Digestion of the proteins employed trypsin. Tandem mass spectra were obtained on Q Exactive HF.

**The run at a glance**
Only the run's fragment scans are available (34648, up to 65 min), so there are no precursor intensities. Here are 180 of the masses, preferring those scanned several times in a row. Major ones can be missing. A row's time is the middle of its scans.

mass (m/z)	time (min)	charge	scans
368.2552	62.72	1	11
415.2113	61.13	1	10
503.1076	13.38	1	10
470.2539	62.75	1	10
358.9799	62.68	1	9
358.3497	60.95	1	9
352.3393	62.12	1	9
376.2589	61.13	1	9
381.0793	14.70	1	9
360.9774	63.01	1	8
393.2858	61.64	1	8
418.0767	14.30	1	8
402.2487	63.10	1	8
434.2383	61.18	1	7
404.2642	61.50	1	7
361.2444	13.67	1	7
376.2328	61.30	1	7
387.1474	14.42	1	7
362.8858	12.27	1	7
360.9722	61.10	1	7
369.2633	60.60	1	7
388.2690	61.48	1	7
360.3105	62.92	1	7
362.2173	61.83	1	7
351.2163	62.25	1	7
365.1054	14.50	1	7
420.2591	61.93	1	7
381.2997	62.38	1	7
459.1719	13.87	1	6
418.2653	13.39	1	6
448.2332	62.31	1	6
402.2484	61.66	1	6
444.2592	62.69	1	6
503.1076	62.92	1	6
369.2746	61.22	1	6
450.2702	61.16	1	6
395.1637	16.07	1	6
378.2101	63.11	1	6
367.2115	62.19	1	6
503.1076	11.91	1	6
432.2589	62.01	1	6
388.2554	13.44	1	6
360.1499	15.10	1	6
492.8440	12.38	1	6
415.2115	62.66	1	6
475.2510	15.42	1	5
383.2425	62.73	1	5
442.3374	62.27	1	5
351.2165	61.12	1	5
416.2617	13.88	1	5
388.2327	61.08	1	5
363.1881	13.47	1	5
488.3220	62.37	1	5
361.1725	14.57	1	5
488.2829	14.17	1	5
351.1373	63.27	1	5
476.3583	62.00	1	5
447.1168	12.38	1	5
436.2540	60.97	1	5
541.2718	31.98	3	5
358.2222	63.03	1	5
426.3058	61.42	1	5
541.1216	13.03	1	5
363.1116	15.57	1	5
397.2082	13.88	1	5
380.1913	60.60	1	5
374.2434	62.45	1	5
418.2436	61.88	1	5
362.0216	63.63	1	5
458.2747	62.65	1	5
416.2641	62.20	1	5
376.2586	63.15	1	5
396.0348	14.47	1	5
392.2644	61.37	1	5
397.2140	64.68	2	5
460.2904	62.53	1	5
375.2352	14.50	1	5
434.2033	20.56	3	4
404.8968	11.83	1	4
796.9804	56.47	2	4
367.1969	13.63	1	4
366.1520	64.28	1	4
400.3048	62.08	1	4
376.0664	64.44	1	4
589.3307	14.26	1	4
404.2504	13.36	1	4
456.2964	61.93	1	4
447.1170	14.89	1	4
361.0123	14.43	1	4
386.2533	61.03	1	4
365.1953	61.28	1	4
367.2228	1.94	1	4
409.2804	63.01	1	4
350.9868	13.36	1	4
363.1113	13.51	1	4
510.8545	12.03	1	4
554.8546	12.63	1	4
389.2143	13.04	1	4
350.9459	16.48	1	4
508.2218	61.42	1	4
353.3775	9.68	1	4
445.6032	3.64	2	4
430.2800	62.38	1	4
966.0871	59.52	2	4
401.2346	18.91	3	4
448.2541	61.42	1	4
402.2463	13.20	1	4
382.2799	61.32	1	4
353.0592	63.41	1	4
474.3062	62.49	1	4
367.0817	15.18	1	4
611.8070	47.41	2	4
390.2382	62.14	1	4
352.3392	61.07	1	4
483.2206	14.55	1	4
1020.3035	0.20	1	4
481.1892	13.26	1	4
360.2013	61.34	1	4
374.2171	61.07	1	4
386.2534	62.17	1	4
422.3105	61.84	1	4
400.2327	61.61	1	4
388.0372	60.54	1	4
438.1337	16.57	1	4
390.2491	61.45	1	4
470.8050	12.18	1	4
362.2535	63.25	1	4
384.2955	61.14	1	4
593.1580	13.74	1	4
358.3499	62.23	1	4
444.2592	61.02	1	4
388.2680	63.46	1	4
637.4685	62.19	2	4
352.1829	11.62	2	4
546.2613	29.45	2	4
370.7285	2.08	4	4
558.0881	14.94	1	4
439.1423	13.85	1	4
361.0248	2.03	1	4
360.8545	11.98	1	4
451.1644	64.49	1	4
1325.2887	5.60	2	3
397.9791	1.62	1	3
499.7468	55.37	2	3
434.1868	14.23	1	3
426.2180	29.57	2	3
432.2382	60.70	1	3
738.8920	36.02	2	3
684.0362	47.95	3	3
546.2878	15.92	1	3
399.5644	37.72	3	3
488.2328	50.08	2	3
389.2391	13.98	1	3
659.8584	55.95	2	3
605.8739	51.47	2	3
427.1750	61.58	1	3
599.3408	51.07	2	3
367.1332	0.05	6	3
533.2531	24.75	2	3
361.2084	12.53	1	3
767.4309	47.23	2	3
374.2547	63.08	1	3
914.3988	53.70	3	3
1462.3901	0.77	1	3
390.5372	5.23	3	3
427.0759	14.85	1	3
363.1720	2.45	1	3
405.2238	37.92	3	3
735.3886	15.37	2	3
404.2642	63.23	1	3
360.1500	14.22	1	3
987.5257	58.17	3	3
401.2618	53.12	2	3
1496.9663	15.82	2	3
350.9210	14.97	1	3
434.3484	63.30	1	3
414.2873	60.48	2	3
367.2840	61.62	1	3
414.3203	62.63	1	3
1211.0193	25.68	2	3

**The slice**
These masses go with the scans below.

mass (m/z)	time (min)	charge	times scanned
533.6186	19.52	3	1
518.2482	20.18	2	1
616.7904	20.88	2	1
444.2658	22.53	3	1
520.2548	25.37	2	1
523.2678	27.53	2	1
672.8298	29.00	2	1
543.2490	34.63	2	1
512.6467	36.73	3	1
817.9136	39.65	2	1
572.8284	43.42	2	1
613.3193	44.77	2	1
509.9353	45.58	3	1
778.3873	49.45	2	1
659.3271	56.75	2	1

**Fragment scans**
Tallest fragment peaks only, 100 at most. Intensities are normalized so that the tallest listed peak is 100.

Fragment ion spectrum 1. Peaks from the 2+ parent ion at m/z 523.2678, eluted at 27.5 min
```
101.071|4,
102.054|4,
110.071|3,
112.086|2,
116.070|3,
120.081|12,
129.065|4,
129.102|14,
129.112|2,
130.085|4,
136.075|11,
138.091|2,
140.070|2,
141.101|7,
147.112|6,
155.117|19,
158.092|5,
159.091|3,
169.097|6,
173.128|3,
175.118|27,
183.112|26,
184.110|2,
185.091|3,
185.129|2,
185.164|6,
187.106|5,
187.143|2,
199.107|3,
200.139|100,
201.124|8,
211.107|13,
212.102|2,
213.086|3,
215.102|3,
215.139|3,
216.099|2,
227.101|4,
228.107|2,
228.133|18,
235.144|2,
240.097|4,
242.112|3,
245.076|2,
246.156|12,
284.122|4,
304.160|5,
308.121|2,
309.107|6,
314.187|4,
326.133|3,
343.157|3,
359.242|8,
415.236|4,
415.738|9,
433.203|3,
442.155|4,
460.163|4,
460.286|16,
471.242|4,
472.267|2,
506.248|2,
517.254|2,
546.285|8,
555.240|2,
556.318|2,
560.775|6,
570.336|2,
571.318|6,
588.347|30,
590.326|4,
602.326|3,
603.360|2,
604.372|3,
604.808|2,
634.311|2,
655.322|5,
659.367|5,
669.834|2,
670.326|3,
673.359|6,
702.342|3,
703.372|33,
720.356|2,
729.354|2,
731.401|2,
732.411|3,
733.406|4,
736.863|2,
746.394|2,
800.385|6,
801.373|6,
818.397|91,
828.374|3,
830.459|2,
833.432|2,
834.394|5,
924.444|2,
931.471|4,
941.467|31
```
Call: NLDDQTIAR, probability 99%
Matched peaks:
101.07	immonium Q
112.09	immonium R-NH3
129.11	immonium R
158.09	y1-NH3
175.12	y1
185.13	int IA
187.14	int TI-CO
200.14	a2
211.11	b2-NH3
215.14	int TI
228.13	b2
246.16	y2
326.13	b3-NH3
343.16	b3
359.24	y3
460.16	int DDQT
460.29	y4
570.34	y5-H2O
571.32	y5-NH3
588.35	y5
703.37	y6
800.39	b7
801.37	y7-NH3
818.40	y7
931.47	y8

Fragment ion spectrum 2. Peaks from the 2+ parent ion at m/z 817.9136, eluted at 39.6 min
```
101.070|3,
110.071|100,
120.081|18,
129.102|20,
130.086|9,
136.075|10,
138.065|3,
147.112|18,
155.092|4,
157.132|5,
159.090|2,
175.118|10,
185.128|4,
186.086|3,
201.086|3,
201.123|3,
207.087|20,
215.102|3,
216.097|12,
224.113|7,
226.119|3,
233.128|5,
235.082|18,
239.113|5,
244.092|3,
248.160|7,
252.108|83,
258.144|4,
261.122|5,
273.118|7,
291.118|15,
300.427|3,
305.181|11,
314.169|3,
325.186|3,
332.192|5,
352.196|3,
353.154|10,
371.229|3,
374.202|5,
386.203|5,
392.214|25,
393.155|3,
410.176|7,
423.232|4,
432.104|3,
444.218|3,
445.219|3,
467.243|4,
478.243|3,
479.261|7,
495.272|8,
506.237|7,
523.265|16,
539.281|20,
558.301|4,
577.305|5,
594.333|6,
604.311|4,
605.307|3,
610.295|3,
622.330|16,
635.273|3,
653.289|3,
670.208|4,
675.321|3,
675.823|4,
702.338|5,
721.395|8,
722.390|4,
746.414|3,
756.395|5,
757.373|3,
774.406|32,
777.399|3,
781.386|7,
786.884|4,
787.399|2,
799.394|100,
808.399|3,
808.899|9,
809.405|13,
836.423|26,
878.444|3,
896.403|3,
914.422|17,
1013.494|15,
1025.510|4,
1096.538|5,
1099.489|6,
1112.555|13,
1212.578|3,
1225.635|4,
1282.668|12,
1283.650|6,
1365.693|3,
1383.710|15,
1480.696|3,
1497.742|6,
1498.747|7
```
Call: HNTGLVVDPYFSGTK, probability 99%
Matched peaks:
110.07	immonium H
120.08	immonium F
129.10	y1-H2O
130.09	y1-NH3
136.08	immonium Y
147.11	y1
215.10	int VD
216.10	int NT
224.11	a2
233.13	int PY-CO
235.08	b2-NH3
248.16	y2
252.11	b2
261.12	int PY
273.12	int NTG
305.18	y3
314.17	int VVD
352.20	b7-H2O++
353.15	b3
371.23	int TGLV
374.20	y4-H2O
386.20	int NTGL
392.21	y4
393.16	b4-NH3
410.18	b4
467.24	b9++
506.24	b5-NH3
523.27	b5
539.28	y5
594.33	a6
604.31	b6-H2O
605.31	b6-NH3
622.33	b6
653.29	int PYFSGT
702.34	y6
721.40	b7
781.39	y7-H2O
799.39	y7
808.90	parent-H2O++
809.41	parent-NH3++
836.42	b8
896.40	y8-H2O
914.42	y8
1013.49	y9
1096.54	b10
1112.56	y10
1225.64	y11
1282.67	y12
1365.69	y13-H2O
1383.71	y13
1497.74	y14
1498.75	y14 iso1

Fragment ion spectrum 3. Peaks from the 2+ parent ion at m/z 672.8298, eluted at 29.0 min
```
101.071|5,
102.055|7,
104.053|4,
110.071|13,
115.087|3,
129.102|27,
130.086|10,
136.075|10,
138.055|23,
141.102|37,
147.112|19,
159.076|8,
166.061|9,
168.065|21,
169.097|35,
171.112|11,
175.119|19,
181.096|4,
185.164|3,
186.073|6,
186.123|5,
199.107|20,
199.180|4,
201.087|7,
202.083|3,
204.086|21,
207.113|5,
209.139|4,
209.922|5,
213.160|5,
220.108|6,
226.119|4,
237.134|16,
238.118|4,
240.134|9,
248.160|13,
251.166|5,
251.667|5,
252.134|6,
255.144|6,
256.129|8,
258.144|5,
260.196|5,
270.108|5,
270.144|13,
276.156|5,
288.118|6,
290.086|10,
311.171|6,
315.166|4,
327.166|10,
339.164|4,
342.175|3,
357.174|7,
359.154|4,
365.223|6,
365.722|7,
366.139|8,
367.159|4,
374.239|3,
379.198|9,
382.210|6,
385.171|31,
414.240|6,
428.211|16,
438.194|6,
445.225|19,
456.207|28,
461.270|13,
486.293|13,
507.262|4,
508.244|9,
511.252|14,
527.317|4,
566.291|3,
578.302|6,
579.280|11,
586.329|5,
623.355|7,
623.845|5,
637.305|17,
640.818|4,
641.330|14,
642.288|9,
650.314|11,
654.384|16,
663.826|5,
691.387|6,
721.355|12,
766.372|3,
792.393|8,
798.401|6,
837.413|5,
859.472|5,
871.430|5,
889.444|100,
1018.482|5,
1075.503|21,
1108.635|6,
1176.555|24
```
Call: APTGEPAAAAEMTK, probability 99%
Matched peaks:
102.06	immonium E
104.05	immonium M
129.10	y1-H2O
130.09	y1-NH3
141.10	a2
147.11	y1
159.08	int TG
169.10	b2
171.11	int PT-CO
181.10	int PT-H2O
199.11	int PT
201.09	int AE
238.12	int PTG-H2O
240.13	int PAA
248.16	y2
252.13	b3-H2O
256.13	int PTG
270.11	int TGE-H2O
270.14	b3
288.12	int TGE
311.17	int PAAA
327.17	b4
379.20	y3
382.21	int PAAAA
385.17	int PTGE
428.21	a5
438.19	b5-H2O
445.23	y9++
456.21	b5
508.24	y4
511.25	int PAAAAE
579.28	y5
637.31	y13++
650.31	y6
663.83	parent-H2O++
721.36	y7
766.37	b9
792.39	y8
837.41	b10
871.43	y9-H2O
889.44	y9
1018.48	y10
1075.50	y11
1176.56	y12

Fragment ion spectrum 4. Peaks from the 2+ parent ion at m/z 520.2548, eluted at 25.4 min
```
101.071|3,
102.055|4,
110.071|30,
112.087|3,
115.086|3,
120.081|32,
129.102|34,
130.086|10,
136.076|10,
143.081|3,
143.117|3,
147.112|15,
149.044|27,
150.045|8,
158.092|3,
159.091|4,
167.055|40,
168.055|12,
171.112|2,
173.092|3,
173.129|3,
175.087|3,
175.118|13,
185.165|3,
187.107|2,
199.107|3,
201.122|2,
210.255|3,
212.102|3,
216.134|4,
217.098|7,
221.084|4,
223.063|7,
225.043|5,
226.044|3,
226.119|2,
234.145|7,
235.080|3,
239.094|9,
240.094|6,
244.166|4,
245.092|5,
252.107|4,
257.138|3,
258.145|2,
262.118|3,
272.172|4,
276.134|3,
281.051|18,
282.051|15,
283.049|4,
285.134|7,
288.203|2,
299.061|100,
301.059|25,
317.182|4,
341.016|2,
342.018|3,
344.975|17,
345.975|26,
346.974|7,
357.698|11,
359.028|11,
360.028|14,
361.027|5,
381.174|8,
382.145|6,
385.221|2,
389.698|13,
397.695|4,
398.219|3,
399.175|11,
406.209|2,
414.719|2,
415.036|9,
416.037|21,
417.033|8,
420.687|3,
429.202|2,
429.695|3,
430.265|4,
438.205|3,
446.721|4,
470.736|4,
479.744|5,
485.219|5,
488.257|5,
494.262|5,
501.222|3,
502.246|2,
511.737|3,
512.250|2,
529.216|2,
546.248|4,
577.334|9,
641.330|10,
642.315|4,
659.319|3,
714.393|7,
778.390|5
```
Call: FNHFIM(+15.99)SK, probability 99%
Matched peaks:
110.07	immonium H
120.08	immonium F
129.10	y1-H2O
130.09	y1-NH3
147.11	y1
216.13	y2-H2O
234.15	y2
245.09	b2-NH3
262.12	b2
317.18	y3-CH4SO
357.70	y6-CH4SO++
381.17	y3
382.15	b3-NH3
389.70	y6++
398.22	int HFI
399.18	b3
414.72	y7-CH4SO++
430.27	y4-CH4SO
446.72	y7++
488.26	parent-CH4SO++
494.26	y4
511.74	parent-NH3++
529.22	b4-NH3
546.25	b4
577.33	y5-CH4SO
641.33	y5
659.32	b5
714.39	y6-CH4SO
778.39	y6

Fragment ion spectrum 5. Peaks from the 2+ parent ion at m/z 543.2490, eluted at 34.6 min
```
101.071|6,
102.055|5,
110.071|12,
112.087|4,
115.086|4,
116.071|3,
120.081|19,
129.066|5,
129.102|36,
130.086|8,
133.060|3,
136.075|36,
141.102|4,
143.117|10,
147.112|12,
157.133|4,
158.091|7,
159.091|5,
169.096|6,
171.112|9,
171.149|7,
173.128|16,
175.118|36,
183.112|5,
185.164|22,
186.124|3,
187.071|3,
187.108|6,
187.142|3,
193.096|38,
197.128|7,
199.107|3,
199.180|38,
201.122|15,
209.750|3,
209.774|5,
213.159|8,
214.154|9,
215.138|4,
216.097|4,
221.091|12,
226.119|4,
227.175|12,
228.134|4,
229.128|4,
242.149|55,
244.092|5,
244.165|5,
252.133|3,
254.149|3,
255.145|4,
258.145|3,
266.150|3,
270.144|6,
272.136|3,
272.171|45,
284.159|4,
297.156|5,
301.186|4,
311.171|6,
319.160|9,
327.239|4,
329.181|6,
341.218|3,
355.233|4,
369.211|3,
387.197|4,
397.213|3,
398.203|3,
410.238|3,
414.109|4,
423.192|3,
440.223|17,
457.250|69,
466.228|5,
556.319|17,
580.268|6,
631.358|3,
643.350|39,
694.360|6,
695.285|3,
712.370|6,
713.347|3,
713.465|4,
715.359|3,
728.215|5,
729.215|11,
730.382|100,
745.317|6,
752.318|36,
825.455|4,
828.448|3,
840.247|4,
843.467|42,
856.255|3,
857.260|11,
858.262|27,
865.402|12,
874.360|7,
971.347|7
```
Call: GYIGDNFGDK, probability 99%
Matched peaks:
120.08	immonium F
129.10	y1-H2O
130.09	y1-NH3
136.08	immonium Y
147.11	y1
193.10	a2
221.09	b2
319.16	y3
466.23	y4
580.27	y5
752.32	y7
865.40	y8
Likely co-fragmented peptide: AGILSSVPANR/2 at m/z 542.81, with b2 129.07, y1 175.12, b3 242.15, b4 355.23, y4 457.25, y5 556.32, y6 643.35, y7 730.38, y8 843.47

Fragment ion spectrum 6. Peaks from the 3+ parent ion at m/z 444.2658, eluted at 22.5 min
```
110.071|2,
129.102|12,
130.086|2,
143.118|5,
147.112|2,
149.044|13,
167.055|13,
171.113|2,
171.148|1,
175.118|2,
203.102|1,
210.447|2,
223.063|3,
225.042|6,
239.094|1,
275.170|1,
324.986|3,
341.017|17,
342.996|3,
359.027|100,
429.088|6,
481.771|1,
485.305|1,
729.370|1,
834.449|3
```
Call: AVVVKPDHPLAGK, probability 90%
Matched peaks:
110.07	immonium H
129.10	y1-H2O
130.09	y1-NH3
143.12	a2
147.11	y1
171.11	b2
275.17	y3
481.77	y9++
485.31	y5
834.45	y8

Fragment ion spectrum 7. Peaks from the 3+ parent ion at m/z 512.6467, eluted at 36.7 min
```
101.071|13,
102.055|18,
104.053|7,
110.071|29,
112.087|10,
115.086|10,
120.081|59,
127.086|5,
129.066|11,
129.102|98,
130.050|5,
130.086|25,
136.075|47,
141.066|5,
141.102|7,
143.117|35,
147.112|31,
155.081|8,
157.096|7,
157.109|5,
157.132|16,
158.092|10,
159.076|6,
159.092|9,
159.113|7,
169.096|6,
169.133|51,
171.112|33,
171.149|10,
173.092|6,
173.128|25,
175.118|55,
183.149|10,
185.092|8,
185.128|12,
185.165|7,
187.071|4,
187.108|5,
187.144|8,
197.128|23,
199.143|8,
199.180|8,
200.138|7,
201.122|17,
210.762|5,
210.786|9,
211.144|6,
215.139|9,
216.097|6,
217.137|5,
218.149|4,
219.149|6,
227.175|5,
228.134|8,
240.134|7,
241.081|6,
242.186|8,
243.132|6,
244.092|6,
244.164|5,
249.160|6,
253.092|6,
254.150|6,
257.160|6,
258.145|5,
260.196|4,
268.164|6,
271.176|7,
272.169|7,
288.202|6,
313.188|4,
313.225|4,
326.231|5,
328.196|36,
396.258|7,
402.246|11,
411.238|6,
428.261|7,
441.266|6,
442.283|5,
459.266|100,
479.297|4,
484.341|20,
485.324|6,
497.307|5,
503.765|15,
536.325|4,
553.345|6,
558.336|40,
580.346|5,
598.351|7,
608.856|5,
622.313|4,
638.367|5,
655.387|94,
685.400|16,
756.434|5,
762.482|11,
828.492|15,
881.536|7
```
Call: VAIKGPLTTPVGGGIR, probability 99%
Matched peaks:
112.09	immonium R-NH3
143.12	a2
157.11	y1-H2O
158.09	y1-NH3
171.11	b2
175.12	y1
228.13	int GGI
254.15	int PVG
268.16	int GPL
271.18	y2-NH3
288.20	y2
313.23	int AIK
328.20	y7++
396.26	int IKGP
402.25	y4
459.27	y5
558.34	y6
655.39	y7
756.43	y8
762.48	b8-H2O
881.54	b9

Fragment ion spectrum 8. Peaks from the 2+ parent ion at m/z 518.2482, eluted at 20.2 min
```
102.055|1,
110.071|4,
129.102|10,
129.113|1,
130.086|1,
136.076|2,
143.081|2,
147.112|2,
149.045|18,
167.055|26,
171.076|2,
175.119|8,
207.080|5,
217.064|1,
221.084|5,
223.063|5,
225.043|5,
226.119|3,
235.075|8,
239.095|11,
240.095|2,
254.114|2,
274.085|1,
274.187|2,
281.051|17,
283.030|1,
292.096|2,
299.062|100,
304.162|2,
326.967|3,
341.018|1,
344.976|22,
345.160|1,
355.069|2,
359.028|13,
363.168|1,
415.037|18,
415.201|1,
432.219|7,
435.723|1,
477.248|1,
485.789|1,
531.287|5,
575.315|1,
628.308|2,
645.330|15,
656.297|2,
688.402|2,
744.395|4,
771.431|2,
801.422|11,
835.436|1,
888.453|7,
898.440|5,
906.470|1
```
Call: unidentified

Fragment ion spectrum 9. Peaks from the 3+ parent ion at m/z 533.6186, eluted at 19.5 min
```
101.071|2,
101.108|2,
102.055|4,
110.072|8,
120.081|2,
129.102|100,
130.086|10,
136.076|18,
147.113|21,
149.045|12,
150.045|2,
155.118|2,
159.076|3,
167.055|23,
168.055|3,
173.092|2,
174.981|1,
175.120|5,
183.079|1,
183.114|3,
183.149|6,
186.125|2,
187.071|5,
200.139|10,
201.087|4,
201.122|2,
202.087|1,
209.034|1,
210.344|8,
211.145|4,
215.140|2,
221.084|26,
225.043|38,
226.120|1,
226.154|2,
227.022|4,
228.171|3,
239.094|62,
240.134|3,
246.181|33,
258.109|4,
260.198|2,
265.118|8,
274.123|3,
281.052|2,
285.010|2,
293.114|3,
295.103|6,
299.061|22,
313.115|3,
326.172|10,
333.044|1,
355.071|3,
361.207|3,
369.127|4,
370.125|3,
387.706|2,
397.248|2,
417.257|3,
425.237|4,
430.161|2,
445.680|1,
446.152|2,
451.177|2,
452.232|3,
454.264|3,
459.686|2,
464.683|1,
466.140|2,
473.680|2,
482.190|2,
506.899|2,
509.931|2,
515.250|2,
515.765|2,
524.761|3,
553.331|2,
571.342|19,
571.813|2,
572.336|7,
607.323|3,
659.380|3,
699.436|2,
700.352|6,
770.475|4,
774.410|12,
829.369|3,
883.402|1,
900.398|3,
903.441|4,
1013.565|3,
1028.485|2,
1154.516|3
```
Call: AKGEAENEAKPIDVK, probability 99%
Matched peaks:
101.11	immonium K
102.06	immonium E
120.08	b3-H2O++
129.10	y1-H2O
130.09	y1-NH3
147.11	y1
183.11	b2-NH3
200.14	b2
228.17	y2-H2O
240.13	b3-NH3
246.18	y2
258.11	int GEA
326.17	int PID
361.21	y3
425.24	int PIDV
454.26	int KPID
553.33	y5-H2O
571.34	y5
571.81	y10++
607.32	y11++
699.44	y6
700.35	y13++
770.48	y7
829.37	b8
900.40	b9
1013.57	y9
1028.49	b10

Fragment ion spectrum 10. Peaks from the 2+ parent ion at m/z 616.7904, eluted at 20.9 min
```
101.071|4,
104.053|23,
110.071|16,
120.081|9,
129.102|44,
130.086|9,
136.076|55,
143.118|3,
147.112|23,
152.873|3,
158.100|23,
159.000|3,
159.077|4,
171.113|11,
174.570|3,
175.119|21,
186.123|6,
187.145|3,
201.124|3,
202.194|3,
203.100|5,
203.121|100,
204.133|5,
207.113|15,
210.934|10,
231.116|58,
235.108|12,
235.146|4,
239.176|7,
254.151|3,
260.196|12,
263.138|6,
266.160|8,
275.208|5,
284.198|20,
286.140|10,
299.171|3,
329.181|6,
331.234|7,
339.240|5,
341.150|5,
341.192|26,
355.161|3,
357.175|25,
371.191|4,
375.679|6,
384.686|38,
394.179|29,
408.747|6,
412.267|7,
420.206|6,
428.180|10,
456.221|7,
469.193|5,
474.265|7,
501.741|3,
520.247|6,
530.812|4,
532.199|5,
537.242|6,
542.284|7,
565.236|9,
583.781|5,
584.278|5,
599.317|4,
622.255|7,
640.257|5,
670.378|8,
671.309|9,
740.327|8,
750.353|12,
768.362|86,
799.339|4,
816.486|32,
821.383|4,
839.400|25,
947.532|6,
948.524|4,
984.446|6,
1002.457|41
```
Call: MVYAPSQDHGK, probability 99%
Matched peaks:
101.07	immonium Q
104.05	immonium M
110.07	immonium H
129.10	y1-H2O
130.09	y1-NH3
136.08	immonium Y
147.11	y1
186.12	y2-H2O
203.12	a2
204.13	y2
207.11	int YA-CO
231.12	b2
235.11	int YA
235.15	int VY-CO
263.14	int VY
341.19	y3
375.68	y7-H2O++
384.69	y7++
394.18	b3
420.21	y8++
428.18	int PSQD
456.22	y4
501.74	y9++
565.24	int PSQDH
584.28	y5
622.26	int PSQDHG
671.31	y6
750.35	y7-H2O
768.36	y7
821.38	y8-H2O
839.40	y8
984.45	y9-H2O
1002.46	y9

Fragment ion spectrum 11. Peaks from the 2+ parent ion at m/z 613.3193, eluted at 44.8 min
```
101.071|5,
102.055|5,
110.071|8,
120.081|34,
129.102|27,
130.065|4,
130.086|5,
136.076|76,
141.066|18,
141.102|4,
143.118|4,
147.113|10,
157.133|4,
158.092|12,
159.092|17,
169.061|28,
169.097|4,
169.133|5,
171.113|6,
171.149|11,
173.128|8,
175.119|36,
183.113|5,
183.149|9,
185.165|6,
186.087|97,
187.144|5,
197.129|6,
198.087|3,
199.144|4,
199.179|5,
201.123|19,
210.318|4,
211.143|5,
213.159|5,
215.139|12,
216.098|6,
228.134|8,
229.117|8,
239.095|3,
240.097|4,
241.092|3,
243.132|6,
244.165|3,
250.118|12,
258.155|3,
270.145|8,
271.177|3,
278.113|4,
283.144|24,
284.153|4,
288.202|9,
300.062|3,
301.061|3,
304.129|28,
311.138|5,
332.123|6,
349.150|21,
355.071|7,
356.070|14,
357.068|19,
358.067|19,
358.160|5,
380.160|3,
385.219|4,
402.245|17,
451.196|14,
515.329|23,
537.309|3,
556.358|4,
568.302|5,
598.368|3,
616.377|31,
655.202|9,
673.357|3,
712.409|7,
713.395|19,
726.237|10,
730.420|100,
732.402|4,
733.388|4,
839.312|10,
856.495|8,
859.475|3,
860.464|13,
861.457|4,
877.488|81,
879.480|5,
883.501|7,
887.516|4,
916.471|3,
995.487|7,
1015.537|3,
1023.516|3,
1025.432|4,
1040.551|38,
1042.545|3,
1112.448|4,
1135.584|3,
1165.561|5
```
Call: ANYFNTLNLR, probability 99%
Matched peaks:
120.08	immonium F
136.08	immonium Y
158.09	a2
169.06	b2-NH3
175.12	y1
186.09	b2
187.14	int TL-CO
197.13	int TL-H2O
198.09	int NT-H2O
215.14	int TL
216.10	int NT
228.13	int LN
250.12	int NY-CO
271.18	y2-NH3
278.11	int NY
283.14	int YF-CO
288.20	y2
311.14	int YF
332.12	b3-NH3
349.15	b3
385.22	y3-NH3
402.25	y3
515.33	y4
598.37	y5-H2O
616.38	y5
712.41	y6-H2O
713.40	y6-NH3
730.42	y6
859.48	y7-H2O
860.46	y7-NH3
877.49	y7
1023.52	y8-NH3
1040.55	y8

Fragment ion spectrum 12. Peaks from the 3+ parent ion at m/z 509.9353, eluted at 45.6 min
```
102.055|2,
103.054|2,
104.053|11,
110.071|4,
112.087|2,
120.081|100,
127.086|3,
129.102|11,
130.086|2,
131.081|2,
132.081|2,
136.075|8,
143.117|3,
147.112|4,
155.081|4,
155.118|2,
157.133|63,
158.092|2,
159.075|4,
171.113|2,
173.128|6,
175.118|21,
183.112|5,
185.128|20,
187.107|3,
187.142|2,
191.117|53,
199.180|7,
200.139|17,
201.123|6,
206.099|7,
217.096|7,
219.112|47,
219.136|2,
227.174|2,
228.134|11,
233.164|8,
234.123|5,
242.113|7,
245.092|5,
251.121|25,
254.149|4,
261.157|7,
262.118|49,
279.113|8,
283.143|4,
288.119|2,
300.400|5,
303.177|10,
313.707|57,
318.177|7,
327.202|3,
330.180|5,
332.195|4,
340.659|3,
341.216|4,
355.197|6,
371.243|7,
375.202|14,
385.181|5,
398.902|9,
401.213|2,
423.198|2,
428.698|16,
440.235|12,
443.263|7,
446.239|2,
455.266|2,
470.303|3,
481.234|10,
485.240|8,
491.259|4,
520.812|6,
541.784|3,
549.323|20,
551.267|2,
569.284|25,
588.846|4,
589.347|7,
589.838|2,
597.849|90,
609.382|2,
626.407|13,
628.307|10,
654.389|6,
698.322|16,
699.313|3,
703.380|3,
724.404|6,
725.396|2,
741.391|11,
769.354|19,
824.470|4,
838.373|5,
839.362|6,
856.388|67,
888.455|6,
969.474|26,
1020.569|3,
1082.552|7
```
Call: ALFNLLSAEEHQR, probability 99%
Matched peaks:
102.06	immonium E
110.07	immonium H
112.09	immonium R-NH3
120.08	immonium F
157.13	a2
158.09	y1-NH3
175.12	y1
185.13	b2
288.12	int SAE
303.18	y2
332.20	b3
340.66	y5-H2O++
341.22	int NLL
375.20	int LFN
385.18	y6++
428.70	y7++
440.24	y3
446.24	b4
485.24	y8++
541.78	y9++
551.27	y4-H2O
569.28	y4
654.39	b6-H2O
698.32	y5
769.35	y6
838.37	y7-H2O
839.36	y7-NH3
856.39	y7
969.47	y8
1082.55	y9

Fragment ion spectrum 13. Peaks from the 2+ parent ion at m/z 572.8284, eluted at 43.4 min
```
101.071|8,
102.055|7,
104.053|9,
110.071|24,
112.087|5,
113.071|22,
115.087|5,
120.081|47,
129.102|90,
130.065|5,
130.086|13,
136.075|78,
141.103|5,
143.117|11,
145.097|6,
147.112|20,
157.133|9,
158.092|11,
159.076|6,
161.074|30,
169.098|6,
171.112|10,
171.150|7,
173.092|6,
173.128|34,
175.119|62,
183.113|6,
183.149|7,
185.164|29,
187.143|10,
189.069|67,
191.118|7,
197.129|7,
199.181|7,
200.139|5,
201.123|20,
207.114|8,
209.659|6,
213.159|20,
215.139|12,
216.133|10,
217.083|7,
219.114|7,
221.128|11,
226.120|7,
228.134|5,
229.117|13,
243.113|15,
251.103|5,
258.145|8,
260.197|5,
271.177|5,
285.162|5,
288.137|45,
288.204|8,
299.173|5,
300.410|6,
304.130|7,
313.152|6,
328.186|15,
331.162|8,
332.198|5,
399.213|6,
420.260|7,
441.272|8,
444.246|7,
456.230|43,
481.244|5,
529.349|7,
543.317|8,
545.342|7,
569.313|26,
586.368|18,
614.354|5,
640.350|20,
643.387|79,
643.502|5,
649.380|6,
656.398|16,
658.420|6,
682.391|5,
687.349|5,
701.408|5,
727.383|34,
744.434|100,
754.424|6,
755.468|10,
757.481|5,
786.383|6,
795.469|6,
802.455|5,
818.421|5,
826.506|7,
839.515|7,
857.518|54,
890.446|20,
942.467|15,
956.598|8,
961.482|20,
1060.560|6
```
Call: GMVLTGGGALLR, probability 99%
Matched peaks:
104.05	immonium M
112.09	immonium R-NH3
158.09	y1-NH3
161.07	a2
175.12	y1
189.07	b2
271.18	y2-NH3
288.14	b3
288.20	y2
299.17	int GGAL
420.26	y9-H2O++
529.35	y5
586.37	y6
643.39	y7
744.43	y8
839.52	y9-H2O
857.52	y9

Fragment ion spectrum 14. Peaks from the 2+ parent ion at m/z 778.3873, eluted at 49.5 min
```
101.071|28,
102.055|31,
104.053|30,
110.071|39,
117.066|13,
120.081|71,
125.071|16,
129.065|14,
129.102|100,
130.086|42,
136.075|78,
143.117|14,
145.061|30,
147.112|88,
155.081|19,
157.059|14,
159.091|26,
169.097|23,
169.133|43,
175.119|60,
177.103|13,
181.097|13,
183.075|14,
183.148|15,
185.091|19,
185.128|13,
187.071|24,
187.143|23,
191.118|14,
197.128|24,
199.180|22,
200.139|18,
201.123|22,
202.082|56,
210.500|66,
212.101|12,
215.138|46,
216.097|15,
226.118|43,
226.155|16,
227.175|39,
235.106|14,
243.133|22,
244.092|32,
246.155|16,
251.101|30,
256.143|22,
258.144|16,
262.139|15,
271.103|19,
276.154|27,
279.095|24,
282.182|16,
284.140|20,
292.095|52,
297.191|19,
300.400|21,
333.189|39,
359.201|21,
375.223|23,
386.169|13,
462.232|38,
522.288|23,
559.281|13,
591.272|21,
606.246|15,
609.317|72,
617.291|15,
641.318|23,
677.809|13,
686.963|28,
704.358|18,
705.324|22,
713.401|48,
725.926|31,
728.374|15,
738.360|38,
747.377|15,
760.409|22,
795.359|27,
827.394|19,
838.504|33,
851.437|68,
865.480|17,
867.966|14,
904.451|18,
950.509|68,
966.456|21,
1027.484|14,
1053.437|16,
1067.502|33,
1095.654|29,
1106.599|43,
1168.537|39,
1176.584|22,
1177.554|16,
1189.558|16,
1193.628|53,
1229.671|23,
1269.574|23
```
Call: SGM(+15.99)ASGVVIESFLDK, probability 99%
Matched peaks:
102.06	immonium E
104.05	immonium M
117.07	a2
120.08	immonium F
129.10	y1-H2O
130.09	y1-NH3
145.06	b2
147.11	y1
216.10	int ASG
262.14	y2
292.10	b3
375.22	y3
522.29	y4
606.25	b7
609.32	y5
641.32	b8-CH4SO
705.32	b8
738.36	y6
851.44	y7
950.51	y8
1106.60	y10
1176.58	y11-NH3
1193.63	y11

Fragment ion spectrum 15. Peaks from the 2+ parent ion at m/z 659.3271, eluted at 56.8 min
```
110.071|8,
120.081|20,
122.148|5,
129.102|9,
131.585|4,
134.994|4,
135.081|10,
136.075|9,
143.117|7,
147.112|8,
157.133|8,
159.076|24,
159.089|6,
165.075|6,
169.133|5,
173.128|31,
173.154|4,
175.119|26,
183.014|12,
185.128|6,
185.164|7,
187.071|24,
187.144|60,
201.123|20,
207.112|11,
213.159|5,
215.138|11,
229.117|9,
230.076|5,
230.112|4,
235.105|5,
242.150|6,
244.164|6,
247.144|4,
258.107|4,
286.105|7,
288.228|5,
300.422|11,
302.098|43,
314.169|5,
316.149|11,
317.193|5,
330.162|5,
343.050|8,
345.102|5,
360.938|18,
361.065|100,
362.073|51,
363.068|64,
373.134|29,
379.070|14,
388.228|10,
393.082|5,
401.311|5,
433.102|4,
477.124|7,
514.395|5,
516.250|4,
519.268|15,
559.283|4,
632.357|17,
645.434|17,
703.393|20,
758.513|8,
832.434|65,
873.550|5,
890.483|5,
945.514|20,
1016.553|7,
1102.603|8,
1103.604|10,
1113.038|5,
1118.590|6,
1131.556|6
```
Call: DADAIEALMAAAR, probability 99%
Matched peaks:
159.08	a2
175.12	y1
187.07	b2
258.11	int ADA
302.10	b3
314.17	int AIE
317.19	y3
373.13	b4
388.23	y4
519.27	y5
632.36	y6
703.39	y7
832.43	y8
945.51	y9
1016.55	y10

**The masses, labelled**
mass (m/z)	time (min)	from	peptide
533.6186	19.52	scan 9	AKGEAENEAKPIDVK
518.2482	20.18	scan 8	unassigned
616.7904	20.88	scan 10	MVYAPSQDHGK
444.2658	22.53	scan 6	AVVVKPDHPLAGK
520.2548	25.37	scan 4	FNHFIM(+15.99)SK
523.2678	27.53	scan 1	NLDDQTIAR
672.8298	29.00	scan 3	APTGEPAAAAEMTK
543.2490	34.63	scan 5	GYIGDNFGDK
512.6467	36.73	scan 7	VAIKGPLTTPVGGGIR
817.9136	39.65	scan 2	HNTGLVVDPYFSGTK
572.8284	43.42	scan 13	GMVLTGGGALLR
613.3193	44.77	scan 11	ANYFNTLNLR
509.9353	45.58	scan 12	ALFNLLSAEEHQR
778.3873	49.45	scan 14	SGM(+15.99)ASGVVIESFLDK
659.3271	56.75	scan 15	DADAIEALMAAAR